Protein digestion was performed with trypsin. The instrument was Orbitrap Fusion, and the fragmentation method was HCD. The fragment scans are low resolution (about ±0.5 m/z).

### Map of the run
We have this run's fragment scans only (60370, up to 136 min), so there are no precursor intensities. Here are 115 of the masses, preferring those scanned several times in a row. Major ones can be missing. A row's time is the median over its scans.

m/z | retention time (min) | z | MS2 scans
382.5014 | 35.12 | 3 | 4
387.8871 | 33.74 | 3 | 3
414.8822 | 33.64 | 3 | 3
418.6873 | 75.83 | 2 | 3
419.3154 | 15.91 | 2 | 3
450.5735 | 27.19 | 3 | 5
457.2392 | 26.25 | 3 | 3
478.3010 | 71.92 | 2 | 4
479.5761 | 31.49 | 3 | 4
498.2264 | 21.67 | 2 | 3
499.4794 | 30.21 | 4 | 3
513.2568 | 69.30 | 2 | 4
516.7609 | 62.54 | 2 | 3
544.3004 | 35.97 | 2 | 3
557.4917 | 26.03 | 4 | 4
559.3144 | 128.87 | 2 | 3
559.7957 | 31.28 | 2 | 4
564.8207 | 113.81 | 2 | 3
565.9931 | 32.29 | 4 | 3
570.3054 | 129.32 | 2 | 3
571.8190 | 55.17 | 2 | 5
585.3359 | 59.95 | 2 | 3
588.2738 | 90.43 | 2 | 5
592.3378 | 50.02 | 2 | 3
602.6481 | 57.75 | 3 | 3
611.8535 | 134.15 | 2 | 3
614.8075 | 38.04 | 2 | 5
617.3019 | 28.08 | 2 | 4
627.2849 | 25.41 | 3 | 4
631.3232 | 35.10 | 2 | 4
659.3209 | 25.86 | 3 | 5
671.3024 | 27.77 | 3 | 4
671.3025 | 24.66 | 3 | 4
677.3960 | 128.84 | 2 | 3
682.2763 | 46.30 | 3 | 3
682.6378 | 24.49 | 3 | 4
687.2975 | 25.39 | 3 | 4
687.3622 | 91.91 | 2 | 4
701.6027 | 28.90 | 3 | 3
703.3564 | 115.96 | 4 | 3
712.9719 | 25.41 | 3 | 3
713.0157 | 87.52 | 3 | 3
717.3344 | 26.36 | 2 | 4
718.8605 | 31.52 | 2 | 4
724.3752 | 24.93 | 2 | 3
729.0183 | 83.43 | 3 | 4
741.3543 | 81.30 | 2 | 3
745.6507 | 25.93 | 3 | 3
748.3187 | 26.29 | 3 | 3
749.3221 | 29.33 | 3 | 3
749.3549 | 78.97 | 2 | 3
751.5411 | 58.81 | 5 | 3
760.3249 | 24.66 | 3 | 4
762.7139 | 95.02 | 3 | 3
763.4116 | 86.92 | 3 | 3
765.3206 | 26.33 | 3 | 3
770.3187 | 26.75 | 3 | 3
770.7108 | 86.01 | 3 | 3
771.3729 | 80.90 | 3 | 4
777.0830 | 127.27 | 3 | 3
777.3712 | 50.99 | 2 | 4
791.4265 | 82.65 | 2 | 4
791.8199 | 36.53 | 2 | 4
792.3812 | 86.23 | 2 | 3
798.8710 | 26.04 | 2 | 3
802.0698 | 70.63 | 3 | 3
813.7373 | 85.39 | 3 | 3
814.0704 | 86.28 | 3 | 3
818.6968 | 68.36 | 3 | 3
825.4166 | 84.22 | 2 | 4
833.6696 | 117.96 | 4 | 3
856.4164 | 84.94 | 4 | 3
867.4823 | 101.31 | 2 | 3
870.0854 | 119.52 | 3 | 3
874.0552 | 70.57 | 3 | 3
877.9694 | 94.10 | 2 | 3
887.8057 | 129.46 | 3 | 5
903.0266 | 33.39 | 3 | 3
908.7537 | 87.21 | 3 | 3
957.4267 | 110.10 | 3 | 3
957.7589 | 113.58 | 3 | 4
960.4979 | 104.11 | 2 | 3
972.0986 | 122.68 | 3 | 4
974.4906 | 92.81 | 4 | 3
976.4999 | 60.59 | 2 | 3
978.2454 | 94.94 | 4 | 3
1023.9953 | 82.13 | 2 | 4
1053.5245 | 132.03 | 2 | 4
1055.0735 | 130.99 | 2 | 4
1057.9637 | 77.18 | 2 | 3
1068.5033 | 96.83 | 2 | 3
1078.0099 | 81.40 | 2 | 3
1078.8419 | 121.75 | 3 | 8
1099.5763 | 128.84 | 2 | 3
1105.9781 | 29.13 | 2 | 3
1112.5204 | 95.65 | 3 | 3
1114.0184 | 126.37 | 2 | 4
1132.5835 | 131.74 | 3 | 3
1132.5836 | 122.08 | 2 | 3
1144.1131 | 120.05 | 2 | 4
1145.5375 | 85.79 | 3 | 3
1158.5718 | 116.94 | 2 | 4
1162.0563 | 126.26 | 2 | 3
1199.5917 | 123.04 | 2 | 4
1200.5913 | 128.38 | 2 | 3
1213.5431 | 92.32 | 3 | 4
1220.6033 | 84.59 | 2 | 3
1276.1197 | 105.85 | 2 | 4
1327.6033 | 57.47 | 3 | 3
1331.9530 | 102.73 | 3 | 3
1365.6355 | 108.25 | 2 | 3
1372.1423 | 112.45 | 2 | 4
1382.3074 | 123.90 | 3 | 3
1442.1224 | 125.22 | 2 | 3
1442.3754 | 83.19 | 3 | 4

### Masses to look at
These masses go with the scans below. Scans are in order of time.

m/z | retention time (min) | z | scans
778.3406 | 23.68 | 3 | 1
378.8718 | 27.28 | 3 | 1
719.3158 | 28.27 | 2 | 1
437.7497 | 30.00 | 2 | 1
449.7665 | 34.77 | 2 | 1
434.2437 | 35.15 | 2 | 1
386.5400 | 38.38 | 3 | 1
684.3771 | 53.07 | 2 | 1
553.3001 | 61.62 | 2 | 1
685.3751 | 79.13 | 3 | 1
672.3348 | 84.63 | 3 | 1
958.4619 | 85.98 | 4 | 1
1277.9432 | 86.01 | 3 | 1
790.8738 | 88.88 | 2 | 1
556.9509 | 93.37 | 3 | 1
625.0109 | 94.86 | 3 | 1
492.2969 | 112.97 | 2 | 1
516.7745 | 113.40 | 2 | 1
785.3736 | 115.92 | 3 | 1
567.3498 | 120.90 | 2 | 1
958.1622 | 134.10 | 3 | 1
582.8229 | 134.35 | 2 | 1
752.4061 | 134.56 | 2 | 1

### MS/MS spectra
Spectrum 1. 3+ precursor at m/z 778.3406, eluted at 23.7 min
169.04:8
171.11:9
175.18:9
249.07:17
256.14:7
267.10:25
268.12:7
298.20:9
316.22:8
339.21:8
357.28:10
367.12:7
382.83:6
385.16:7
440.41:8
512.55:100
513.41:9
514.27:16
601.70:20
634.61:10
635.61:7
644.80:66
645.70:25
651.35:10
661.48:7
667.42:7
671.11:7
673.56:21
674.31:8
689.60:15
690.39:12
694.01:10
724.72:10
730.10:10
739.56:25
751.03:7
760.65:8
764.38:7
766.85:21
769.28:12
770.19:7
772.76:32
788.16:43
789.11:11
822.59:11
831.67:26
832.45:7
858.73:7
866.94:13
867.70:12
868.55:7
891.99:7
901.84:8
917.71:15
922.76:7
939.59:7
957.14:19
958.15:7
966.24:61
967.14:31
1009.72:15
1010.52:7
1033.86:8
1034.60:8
Hits:
  EGESPTASPHSSATDDLHHSDR, 99%
Fragment annotation:
966.24  y18++
788.16  y14++
772.76  precursor-H2O+++
831.67  y15++
739.56  y13++
673.56  y19+++
957.14  y18-H2O++
514.27  y4
917.71  y17++
1009.72  y19++
866.94  y16++
822.59  y15-H2O++
651.35  y5
175.18  y1
298.20  b3-H2O
440.41  y7++
316.22  b3
169.04  b2-H2O
385.16  b4-H2O
671.11  y12++
764.38  y6
382.83  y6++

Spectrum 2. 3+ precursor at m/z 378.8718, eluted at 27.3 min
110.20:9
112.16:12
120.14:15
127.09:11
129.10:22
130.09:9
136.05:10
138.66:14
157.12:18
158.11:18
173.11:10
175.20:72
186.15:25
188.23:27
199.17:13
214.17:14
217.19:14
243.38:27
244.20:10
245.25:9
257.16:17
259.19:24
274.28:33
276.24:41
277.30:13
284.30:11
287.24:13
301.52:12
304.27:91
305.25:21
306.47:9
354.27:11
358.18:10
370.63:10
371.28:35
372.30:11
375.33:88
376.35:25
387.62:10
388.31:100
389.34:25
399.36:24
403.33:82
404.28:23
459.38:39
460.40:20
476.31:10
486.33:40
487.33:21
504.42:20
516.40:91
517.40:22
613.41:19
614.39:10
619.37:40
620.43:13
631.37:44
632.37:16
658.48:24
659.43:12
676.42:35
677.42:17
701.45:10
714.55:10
Hits:
  RFVTDGANVR, 99%
Fragment annotation:
388.31  y3
304.27  b2
516.40  y5
375.33  a3
403.33  b3
175.20  y1
631.37  y6
276.24  a2
486.33  b4-H2O
619.37  b5
459.38  y4
371.28  y3-NH3
676.42  b6
274.28  y2
389.34  y3 isotope
404.28  b3 isotope
517.40  y5 isotope
504.42  b4
677.42  b6 isotope
632.37  y6 isotope
120.14  immonium F
620.43  b5 isotope
287.24  b2-NH3
372.30  y3-NH3 isotope

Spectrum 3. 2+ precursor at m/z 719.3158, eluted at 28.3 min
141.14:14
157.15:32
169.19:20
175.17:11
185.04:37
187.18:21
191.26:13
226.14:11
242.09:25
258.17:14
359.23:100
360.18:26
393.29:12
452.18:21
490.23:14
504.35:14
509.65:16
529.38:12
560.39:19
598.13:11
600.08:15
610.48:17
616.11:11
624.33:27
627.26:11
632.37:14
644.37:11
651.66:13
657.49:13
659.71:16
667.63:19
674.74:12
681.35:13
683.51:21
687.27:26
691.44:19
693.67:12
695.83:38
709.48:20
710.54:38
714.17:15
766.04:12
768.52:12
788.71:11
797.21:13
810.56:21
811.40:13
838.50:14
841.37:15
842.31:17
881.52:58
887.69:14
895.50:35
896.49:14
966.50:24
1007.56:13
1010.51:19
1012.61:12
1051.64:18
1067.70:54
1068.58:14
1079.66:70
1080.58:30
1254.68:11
Hits:
  LAGEGEAGEHGAPAGD, 99%
Fragment annotation:
359.23  y4
1079.66  b12
881.52  y10
1067.70  y12
710.54  precursor-H2O++
185.04  b2
157.15  a2
1080.58  b12 isotope
624.33  y7
360.18  y4 isotope
242.09  b3
810.56  y9
1010.51  y11
610.48  b7-H2O
1068.58  y12 isotope
811.40  y9 isotope
191.26  y2
529.38  a6

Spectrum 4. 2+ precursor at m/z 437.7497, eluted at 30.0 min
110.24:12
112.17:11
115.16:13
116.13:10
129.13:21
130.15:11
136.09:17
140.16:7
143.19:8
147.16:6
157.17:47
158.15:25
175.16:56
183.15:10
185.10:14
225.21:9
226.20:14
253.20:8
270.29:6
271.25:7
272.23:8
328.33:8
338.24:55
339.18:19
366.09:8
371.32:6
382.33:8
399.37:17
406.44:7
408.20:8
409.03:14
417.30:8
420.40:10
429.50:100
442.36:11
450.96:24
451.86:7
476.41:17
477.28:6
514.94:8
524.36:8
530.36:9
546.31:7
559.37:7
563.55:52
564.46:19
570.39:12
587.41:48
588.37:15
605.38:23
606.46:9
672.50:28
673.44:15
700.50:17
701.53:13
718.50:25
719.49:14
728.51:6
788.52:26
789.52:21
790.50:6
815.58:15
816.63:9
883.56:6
Hits:
  RLEMGIR, 99%
Fragment annotation:
175.16  y1
587.41  b5
157.17  y1-H2O
672.50  a6
718.50  y6
605.38  y5
129.13  a1
476.41  y4
399.37  b3
700.50  b6
719.49  y6 isotope
570.39  b5-NH3
530.36  b4
606.46  y5 isotope
328.33  y3-NH3
382.33  b3-NH3
253.20  b2-NH3
271.25  y2-NH3
559.37  a5
477.28  y4 isotope
371.32  a3

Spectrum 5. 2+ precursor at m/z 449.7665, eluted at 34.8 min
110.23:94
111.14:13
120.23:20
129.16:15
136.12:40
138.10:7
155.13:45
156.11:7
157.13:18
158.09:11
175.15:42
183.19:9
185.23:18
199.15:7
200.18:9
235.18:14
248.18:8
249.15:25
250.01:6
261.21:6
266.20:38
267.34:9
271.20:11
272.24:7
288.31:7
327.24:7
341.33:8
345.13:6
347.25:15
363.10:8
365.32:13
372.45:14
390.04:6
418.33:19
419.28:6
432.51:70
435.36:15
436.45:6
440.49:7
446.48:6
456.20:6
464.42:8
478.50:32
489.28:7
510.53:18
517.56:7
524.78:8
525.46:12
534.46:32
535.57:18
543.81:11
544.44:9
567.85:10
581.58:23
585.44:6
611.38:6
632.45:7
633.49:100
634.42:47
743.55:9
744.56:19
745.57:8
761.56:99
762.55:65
Hits:
  HQVVFLR, 99%
Fragment annotation:
633.49  y5
761.56  y6
634.42  y5 isotope
175.15  y1
266.20  b2
534.46  y4
249.15  b2-NH3
120.23  immonium F
744.56  y6-NH3
418.33  y3-NH3
157.13  y1-H2O
435.36  y3
347.25  b3-H2O
365.32  b3
271.20  y2-NH3
743.55  y6-H2O
745.57  y6-NH3 isotope
248.18  b2-H2O
464.42  b4
288.31  y2
611.38  b5
419.28  y3-NH3 isotope

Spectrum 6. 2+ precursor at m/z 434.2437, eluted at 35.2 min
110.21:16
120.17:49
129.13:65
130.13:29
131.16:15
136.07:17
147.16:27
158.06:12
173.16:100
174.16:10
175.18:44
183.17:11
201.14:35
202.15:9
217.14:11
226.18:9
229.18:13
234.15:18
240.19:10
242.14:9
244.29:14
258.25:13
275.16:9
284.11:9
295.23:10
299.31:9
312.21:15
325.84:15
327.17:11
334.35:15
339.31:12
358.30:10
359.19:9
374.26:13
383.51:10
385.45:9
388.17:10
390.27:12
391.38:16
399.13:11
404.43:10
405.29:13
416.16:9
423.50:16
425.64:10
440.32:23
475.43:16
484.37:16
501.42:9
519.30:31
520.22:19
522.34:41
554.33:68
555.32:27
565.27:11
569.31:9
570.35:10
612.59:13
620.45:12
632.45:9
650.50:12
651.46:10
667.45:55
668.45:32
Hits:
  SLINQHR, 99%
Fragment annotation:
173.16  a2
554.33  y4
667.45  y5
175.18  y1
201.14  b2
668.45  y5 isotope
555.32  y4 isotope
440.32  y3
110.21  immonium H
334.35  y5++
312.21  y2
183.17  b2-H2O
295.23  y2-NH3

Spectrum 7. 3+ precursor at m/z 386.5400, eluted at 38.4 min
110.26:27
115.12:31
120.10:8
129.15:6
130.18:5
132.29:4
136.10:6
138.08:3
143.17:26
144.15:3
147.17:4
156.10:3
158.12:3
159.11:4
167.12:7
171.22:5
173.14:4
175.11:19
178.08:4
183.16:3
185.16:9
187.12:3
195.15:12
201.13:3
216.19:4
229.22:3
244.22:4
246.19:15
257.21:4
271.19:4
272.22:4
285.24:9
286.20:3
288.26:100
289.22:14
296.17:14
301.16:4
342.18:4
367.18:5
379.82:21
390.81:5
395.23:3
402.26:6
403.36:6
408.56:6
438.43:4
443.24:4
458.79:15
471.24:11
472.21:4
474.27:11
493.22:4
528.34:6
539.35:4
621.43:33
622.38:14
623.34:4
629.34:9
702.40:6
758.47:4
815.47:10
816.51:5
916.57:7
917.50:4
Hits:
  AAVTGHFADIR, 99%
Fragment annotation:
288.26  y2
621.43  y5
115.12  a2
110.26  immonium H
143.17  b2
379.82  y6++
175.11  y1
458.79  y8++
622.38  y5 isotope
474.27  y4
815.47  y7
120.10  immonium F
916.57  y8
403.36  y3
816.51  y7 isotope
758.47  y6
271.19  y2-NH3
917.50  y8 isotope
158.12  y1-NH3

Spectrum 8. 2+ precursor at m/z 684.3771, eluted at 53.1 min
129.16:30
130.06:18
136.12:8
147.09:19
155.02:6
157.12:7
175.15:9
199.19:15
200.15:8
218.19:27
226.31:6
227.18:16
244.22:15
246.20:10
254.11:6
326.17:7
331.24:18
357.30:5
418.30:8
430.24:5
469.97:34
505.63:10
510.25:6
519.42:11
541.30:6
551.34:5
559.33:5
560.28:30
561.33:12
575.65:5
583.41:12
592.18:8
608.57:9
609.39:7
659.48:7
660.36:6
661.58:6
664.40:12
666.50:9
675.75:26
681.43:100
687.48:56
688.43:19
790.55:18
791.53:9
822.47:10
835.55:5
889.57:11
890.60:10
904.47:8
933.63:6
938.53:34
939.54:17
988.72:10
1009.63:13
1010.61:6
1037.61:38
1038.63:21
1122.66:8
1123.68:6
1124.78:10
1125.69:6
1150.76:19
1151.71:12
Hits:
  RPGAALDPGCVLAK, 90%
Fragment annotation:
681.43  b7
687.48  y7
1037.61  b11
469.97  b10++
938.53  b10
129.16  a1
218.19  y2
675.75  precursor-H2O++
1038.63  b11 isotope
147.09  y1
688.43  y7 isotope
1150.76  b12
331.24  y3
939.54  b10 isotope
1009.63  a11
664.40  b7-NH3
1151.71  b12 isotope
519.42  b11++
418.30  b9++
1122.66  a12
254.11  b2
226.31  a2
430.24  y4
835.55  b9

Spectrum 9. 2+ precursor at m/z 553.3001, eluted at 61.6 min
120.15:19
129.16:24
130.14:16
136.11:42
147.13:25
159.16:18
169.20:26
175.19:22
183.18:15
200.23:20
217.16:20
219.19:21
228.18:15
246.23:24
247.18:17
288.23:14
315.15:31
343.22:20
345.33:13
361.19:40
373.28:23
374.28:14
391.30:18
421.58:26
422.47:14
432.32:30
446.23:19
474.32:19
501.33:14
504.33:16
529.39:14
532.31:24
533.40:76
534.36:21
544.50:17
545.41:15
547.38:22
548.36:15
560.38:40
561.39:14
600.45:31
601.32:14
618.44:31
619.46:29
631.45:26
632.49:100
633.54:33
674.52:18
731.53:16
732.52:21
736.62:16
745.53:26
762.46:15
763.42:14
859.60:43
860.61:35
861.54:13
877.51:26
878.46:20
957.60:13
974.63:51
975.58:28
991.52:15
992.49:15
Hits:
  MDKEKLDVK, 99%
Fragment annotation:
632.49  b5
974.63  y8
859.60  y7
361.19  y3
633.54  b5 isotope
975.58  y8 isotope
745.53  b6
147.13  y1
129.16  y1-H2O
246.23  y2
219.19  a2
343.22  y3-H2O
474.32  y4
544.50  precursor-H2O++
504.33  b4
731.53  y6
228.18  y2-H2O
957.60  y8-NH3

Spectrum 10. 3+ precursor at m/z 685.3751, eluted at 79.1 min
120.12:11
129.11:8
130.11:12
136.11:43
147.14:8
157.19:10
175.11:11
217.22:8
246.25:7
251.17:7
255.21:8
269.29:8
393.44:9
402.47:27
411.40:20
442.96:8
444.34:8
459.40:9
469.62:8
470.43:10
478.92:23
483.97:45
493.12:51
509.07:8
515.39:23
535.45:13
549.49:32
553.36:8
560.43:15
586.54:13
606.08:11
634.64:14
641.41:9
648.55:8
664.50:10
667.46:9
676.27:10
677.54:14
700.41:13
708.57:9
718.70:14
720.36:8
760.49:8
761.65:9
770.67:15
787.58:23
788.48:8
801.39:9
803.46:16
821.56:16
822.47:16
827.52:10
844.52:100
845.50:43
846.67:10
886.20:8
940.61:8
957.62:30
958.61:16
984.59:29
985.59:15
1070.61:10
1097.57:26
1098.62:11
Hits:
  HRPDITTYLLGSNAAAVVR, 99%
Fragment annotation:
844.52  y9
493.12  b8++
136.11  immonium Y
845.50  y9 isotope
549.49  b9++
957.62  y10
984.59  b8
1097.57  b9
787.58  y8
515.39  y5
411.40  b7++
958.61  y10 isotope
803.46  b7-H2O
821.56  b7
985.59  b8 isotope
770.67  b14++
718.70  y14++
634.64  b11++
586.54  y6
700.41  y7
606.08  b10++
1098.62  b9 isotope
175.11  y1
1070.61  y11
827.52  y9-NH3
157.19  y1-H2O
761.65  b14-H2O++
444.34  y4
720.36  b6
788.48  y8 isotope

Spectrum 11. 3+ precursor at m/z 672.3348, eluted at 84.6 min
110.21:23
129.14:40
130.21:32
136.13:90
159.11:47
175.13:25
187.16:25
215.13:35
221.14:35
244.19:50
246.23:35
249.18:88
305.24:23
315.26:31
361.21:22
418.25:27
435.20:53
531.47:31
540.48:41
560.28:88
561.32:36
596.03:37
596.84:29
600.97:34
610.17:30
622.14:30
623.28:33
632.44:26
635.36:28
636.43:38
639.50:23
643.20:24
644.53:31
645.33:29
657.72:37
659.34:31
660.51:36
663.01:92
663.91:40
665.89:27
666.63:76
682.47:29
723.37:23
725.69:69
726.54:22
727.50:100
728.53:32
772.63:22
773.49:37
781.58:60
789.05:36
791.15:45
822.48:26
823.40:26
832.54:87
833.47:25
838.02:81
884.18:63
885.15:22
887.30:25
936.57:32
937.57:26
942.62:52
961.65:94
Hits:
  [Gln->pyro-Glu]-QHWMSVLAHSQPAELAAR, 98%
Fragment annotation:
727.50  y7
249.18  b2
666.63  precursor-H2O+++
725.69  y14++
884.18  y16++
435.20  b3
942.62  y9
159.11  immonium W
791.15  y15++
540.48  y10++
246.23  y2
221.14  a2
936.57  b8
728.53  y7 isotope
635.36  b5-H2O or y17+++
418.25  b3-NH3
632.44  y12++
175.13  y1
110.21  immonium H

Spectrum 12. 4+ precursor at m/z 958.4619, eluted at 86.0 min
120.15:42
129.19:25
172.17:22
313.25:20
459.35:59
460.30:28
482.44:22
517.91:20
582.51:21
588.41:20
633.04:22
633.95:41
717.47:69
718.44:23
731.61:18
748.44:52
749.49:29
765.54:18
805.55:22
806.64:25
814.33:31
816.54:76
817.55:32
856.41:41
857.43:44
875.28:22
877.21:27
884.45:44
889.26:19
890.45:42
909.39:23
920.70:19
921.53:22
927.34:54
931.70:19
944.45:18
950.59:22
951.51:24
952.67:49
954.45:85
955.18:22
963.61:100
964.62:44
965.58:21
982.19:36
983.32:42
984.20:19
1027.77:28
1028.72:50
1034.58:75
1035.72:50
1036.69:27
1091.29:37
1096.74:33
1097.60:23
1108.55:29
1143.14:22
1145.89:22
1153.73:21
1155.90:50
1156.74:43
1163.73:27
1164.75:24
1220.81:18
Hits:
  NGSFWRPPPLNPYLHGMSEEQETEAFVEEPSKK, 99%
Fragment annotation:
963.61  y8
816.54  y7
1034.58  y9
717.47  y6
459.35  y4
748.44  b6
1035.72  y9 isotope
1155.90  b20++
964.62  y8 isotope
120.15  immonium F
983.32  b17++
890.45  b23+++ or y15++
633.95  b11++
1091.29  b19++
1096.74  y19++
817.55  y7 isotope
749.49  b6 isotope
1163.73  y10
129.19  y1-H2O
1164.75  y10 isotope
718.44  y6 isotope
633.04  y11++
482.44  y8++
172.17  b2
582.51  y10++
588.41  y5
517.91  y9++
889.26  b15++
931.70  y24+++
1220.81  y31+++
731.61  y19+++

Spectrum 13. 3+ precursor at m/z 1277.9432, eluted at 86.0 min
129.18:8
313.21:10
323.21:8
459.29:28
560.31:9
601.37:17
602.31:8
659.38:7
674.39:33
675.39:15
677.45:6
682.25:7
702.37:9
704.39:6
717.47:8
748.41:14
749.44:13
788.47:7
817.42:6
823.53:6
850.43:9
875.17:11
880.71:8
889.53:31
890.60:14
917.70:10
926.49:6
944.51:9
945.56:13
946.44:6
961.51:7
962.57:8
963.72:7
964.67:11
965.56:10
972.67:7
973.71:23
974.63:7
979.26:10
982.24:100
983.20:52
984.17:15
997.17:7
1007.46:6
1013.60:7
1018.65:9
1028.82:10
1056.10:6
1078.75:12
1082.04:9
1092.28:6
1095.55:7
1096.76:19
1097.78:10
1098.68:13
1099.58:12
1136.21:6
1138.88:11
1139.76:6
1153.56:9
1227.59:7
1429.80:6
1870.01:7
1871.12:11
Compared with scan 12, this peptide measures about 0.99 Da heavier. Recurring here: scan 12's b15++, y4, y6 and y19++.
Hits:
  N[Deamidated]GSFWRPPPLNPYLHGMSEEQETEAFVEEPSKK, 65%
  NGSFWRPPPLNPYLHGMSEEQETEAFVEEPSKK selected as M+1, 25%
Fragment annotation under the best match:
889.53  b15++
459.29  y4
1096.76  y19++
945.56  y8-H2O
1028.82  y27+++
1153.56  b10
129.18  y1-H2O
717.47  y6
926.49  b8-NH3
823.53  y21+++

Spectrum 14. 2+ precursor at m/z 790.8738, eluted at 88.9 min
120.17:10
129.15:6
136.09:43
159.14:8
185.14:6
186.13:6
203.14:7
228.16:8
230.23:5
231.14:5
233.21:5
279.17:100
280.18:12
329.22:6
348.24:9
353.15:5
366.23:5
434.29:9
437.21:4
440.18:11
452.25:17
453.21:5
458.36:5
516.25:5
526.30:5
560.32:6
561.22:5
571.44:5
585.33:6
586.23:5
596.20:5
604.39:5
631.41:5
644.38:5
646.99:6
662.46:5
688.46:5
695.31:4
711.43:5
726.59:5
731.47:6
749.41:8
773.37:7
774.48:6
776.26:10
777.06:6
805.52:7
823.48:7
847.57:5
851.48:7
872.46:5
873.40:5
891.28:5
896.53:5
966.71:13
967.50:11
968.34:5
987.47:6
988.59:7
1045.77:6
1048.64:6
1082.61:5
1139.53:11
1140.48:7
Hits:
  HNTVPLSFADGYPY, 99%
Fragment annotation:
279.17  y2
136.09  immonium Y
452.25  b4
1139.53  b11
120.17  immonium F
434.29  b4-H2O
749.41  b7
1140.48  b11 isotope
731.47  b7-H2O
644.38  b6-H2O
662.46  b6
596.20  y5-H2O
1082.61  b10
353.15  b3
453.21  b4 isotope
896.53  b8

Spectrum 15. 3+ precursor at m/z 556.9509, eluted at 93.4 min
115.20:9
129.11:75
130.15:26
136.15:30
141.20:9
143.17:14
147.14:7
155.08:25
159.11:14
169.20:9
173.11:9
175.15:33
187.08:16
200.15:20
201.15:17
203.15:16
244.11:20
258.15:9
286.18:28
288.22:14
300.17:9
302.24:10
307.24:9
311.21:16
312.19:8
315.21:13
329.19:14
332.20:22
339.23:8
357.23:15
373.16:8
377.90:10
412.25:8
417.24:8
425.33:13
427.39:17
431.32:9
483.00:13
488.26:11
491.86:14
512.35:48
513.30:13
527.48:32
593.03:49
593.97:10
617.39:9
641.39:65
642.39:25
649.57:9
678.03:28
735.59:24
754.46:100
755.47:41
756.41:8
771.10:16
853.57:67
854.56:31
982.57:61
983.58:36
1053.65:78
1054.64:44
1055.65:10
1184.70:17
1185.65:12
Hits:
  GAAN[Deamidated]GLMAEVLESHIR, 90%
Fragment annotation:
754.46  y6
1053.65  y9
129.11  b2
853.57  y7
641.39  y5
982.57  y8
593.03  y10++
512.35  y4
1054.64  y9 isotope
755.47  y6 isotope
983.58  y8 isotope
175.15  y1
527.48  y9++
854.56  y7 isotope
678.03  y12++
642.39  y5 isotope
735.59  y13++
200.15  b3
1184.70  y10
427.39  y7++ or y11-H2O+++
771.10  y14++
288.22  y2
491.86  y8++
425.33  y3
483.00  y8-H2O++
513.30  y4 isotope
315.21  b4
1185.65  y10 isotope
377.90  y6++
649.57  y11++

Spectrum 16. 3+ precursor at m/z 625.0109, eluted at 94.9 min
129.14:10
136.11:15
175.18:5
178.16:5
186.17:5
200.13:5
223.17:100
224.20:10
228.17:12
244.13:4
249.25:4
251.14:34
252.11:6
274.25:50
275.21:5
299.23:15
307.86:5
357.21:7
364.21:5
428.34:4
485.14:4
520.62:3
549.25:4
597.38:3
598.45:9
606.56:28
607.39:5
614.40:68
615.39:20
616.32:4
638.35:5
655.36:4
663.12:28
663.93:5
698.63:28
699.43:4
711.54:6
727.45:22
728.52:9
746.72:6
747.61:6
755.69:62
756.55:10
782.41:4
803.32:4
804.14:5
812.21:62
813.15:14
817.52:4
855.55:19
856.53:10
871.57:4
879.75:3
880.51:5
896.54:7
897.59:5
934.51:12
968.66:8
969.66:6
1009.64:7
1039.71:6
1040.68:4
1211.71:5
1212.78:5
Hits:
  SYLNALGDALKIPQDVR, 99%
Fragment annotation:
223.17  a2
614.40  y5
755.69  y14++
812.21  y15++
274.25  y2
251.14  b2
698.63  y13++
663.12  y12++
606.56  y11++
727.45  y6
615.39  y5 isotope
855.55  y7
136.11  immonium Y
856.53  y7 isotope
728.52  y6 isotope
968.66  y8
1039.71  y9
969.66  y8 isotope
364.21  b3
175.18  y1
1211.71  y11
1212.78  y11 isotope
307.86  y5++
1040.68  y9 isotope
549.25  b5
428.34  y7++

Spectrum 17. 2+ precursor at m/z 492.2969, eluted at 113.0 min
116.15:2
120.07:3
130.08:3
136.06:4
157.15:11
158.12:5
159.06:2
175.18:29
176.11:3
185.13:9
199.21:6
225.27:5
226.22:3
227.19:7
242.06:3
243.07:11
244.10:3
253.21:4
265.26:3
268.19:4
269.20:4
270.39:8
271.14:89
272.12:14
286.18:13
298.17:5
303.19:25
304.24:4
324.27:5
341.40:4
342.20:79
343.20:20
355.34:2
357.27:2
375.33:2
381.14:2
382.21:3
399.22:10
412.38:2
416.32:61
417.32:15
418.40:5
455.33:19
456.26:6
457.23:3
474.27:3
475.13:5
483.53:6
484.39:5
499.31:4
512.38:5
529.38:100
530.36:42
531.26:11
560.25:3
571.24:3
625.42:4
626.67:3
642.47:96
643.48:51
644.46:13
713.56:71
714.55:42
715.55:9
Hits:
  [Formyl]-EIALILQR, 45%
  [Formyl]-EIAIILQR, 45%
Mass alone cannot separate the I and L versions.
Fragment annotation under the best match:
529.38  y4
642.47  y5
271.14  b2
342.20  b3
713.56  y6
416.32  y3
643.48  y5 isotope
714.55  y6 isotope
530.36  y4 isotope
175.18  y1
303.19  y2
455.33  b4
417.32  y3 isotope
286.18  y2-NH3
243.07  a2
157.15  y1-H2O
399.22  y3-NH3
456.26  b4 isotope
512.38  y4-NH3
324.27  b3-H2O
625.42  y5-NH3
253.21  b2-H2O
130.08  a1

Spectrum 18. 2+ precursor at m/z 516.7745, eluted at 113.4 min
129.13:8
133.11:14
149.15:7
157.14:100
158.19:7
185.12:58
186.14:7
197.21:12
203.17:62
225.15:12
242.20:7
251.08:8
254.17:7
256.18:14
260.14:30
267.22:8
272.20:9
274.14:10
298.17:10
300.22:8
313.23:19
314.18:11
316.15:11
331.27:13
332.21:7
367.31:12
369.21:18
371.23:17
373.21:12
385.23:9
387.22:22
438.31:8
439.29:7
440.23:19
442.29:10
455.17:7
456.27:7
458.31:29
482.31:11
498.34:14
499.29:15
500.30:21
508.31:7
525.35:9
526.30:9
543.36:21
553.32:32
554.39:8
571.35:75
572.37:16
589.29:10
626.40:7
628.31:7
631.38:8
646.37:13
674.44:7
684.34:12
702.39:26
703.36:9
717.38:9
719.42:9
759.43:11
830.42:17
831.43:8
Hits:
  ALADSLMQLA, 99%
Fragment annotation:
157.14  a2
571.35  b6
203.17  y2
185.12  b2
553.32  b6-H2O
458.31  b5
702.39  b7
543.36  a6
440.23  b5-H2O
313.23  y3-H2O
830.42  b8
371.23  b4
572.37  b6 isotope
256.18  b3
331.27  y3
684.34  b7-H2O
759.43  y7-H2O
703.36  b7 isotope
554.39  b6-H2O isotope
674.44  a7

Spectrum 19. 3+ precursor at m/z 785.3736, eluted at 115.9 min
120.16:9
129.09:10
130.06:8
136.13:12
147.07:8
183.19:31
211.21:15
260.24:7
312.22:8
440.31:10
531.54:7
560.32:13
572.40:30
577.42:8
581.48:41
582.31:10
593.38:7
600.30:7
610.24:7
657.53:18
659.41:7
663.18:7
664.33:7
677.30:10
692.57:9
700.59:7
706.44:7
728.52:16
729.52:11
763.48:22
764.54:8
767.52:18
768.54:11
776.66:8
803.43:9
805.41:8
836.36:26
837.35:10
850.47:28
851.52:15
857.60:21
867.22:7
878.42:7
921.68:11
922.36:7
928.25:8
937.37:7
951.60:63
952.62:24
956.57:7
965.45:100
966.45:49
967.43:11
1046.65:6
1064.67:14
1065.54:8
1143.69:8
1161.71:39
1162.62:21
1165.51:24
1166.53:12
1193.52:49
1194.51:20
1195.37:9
Hits:
  [Formyl]-EMFREDEPMPLTSGEFAVLK, 75%
Fragment annotation:
965.45  b7
951.60  y9
966.45  b7 isotope
1193.52  b9
581.48  y11++
1161.71  y11
572.40  y11-H2O++
850.47  y8
836.36  b6
952.62  y9 isotope
1165.51  a9
763.48  y7
1162.62  y11 isotope
1194.51  b9 isotope
851.52  y8 isotope
1064.67  y10
560.32  y5-NH3
129.09  y1-H2O
837.35  b6 isotope
120.16  immonium F
1065.54  y10 isotope
147.07  y1
577.42  y5
1143.69  y11-H2O
764.54  y7 isotope
260.24  y2
706.44  y6
1046.65  y10-H2O

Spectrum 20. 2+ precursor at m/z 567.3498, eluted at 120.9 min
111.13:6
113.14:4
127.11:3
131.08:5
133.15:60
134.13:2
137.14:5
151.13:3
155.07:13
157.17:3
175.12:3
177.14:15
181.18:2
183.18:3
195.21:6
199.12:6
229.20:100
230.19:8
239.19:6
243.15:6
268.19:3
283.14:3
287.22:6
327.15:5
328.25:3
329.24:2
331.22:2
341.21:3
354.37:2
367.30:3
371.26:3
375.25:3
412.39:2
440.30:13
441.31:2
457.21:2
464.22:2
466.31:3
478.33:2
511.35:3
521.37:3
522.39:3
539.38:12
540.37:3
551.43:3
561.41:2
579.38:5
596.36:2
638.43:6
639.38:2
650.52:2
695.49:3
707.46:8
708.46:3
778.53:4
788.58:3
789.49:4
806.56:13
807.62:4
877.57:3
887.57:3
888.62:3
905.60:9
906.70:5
Hits:
  GPLPTLQVVPL, 99%
Fragment annotation:
229.20  y2
155.07  b2
806.56  b8
905.60  b9
707.46  b7
906.70  b9 isotope
579.38  b6
137.14  b2-H2O
807.62  b8 isotope
789.49  b8-NH3
778.53  a8
466.31  b5
551.43  a6
127.11  a2
877.57  a9
708.46  b7 isotope
268.19  b3
788.58  b8-H2O
328.25  y3
887.57  b9-H2O
561.41  b6-H2O

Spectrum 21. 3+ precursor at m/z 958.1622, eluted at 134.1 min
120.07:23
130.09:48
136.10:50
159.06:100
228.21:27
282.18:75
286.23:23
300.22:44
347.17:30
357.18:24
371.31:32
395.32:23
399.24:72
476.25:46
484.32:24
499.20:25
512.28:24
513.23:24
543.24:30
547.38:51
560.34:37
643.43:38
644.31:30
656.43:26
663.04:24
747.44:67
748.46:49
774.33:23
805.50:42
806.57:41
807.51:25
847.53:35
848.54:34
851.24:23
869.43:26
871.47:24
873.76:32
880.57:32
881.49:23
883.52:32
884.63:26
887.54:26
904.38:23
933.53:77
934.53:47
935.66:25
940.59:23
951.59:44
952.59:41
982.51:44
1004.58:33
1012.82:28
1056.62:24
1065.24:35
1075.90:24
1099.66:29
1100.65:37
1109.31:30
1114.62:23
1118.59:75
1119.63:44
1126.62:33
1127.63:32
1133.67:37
Hits:
  LSVVIGSSPQMWLNLQNAWSLAEAEK selected as M+1, 85%
Fragment annotation:
159.06  immonium W
933.53  y8
282.18  b3-H2O
1118.59  y10
399.24  b4
747.44  y7
547.38  y5
476.25  y4
300.22  b3
1119.63  y10 isotope
1065.24  y18++
1004.58  y9
347.17  y3
1099.66  b11
656.43  b7
512.28  b5
940.59  a10

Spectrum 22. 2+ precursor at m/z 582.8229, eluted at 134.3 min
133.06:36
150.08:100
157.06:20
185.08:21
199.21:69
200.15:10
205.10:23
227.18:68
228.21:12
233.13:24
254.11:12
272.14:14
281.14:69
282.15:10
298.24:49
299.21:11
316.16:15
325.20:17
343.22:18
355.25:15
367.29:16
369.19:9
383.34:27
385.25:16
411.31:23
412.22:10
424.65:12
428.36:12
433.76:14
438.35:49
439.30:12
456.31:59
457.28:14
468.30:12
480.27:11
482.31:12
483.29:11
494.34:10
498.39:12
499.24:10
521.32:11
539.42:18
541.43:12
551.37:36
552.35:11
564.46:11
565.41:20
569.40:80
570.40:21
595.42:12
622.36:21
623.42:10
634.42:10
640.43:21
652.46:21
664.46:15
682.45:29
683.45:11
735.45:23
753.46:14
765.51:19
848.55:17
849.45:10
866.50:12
Hits:
  ILALSALTTMM, 99%
Fragment annotation:
150.08  y1
569.40  b6
281.14  y2
199.21  a2
227.18  b2
298.24  b3
551.37  b6-H2O
682.45  b7
383.34  a4
411.31  b4
570.40  b6 isotope
765.51  b8-H2O
664.46  b7-H2O
498.39  b5
866.50  b9-H2O
552.35  b6-H2O isotope
683.45  b7 isotope

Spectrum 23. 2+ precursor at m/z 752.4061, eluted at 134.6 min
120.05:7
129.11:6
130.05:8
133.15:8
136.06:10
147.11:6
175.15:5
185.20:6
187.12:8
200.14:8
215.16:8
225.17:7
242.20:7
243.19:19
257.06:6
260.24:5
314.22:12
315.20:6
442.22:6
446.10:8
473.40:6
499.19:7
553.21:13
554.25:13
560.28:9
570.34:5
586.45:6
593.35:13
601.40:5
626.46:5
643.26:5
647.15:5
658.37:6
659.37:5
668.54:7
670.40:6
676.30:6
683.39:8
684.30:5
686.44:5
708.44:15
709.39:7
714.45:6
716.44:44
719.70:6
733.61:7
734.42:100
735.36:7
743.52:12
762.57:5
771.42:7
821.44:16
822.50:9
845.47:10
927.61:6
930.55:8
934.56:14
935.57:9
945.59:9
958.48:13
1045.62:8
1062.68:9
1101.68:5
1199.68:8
Hits:
  [Formyl]-TLAQQLIDFGEIK, 75%
  T[Formyl]LAQQLIDFGEIK, 10%
The site of the modification is ambiguous.
Fragment annotation under the best match:
243.19  b2
821.44  y7
708.44  y6
934.56  y8
553.21  b5-NH3
593.35  y5
314.22  b3
743.52  precursor-H2O++
935.57  y8 isotope
822.50  y7 isotope
1062.68  y9
215.16  a2
683.39  b6
1045.62  y9-NH3
130.05  b1
225.17  b2-H2O
709.39  y6 isotope
242.20  y2-H2O
120.05  immonium F
147.11  y1
442.22  b4
129.11  y1-H2O
260.24  y2
570.34  b5

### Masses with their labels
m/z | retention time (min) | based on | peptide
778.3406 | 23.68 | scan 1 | EGESPTASPHSSATDDLHHSDR
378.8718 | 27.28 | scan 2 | RFVTDGANVR
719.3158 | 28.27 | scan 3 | LAGEGEAGEHGAPAGD
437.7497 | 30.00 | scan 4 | RLEMGIR
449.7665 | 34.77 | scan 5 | HQVVFLR
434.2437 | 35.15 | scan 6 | SLINQHR
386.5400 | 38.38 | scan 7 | AAVTGHFADIR
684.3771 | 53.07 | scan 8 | RPGAALDPGCVLAK
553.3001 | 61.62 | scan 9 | MDKEKLDVK
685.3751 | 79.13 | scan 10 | HRPDITTYLLGSNAAAVVR
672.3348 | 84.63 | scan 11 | [Gln->pyro-Glu]-QHWMSVLAHSQPAELAAR
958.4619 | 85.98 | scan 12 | NGSFWRPPPLNPYLHGMSEEQETEAFVEEPSKK
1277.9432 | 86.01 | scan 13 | N[Deamidated]GSFWRPPPLNPYLHGMSEEQETEAFVEEPSKK (modification uncertain)
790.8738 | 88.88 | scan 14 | HNTVPLSFADGYPY
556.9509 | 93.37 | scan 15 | GAAN[Deamidated]GLMAEVLESHIR
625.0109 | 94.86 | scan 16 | SYLNALGDALKIPQDVR
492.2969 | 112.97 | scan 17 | [Formyl]-EIALILQR (I or L uncertain)
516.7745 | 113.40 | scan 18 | ALADSLMQLA
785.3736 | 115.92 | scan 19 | [Formyl]-EMFREDEPMPLTSGEFAVLK (uncertain)
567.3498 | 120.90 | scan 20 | GPLPTLQVVPL
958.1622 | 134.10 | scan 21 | LSVVIGSSPQMWLNLQNAWSLAEAEK selected as M+1
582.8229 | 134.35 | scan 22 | ILALSALTTMM
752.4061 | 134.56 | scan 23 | [Formyl]-TLAQQLIDFGEIK (site uncertain)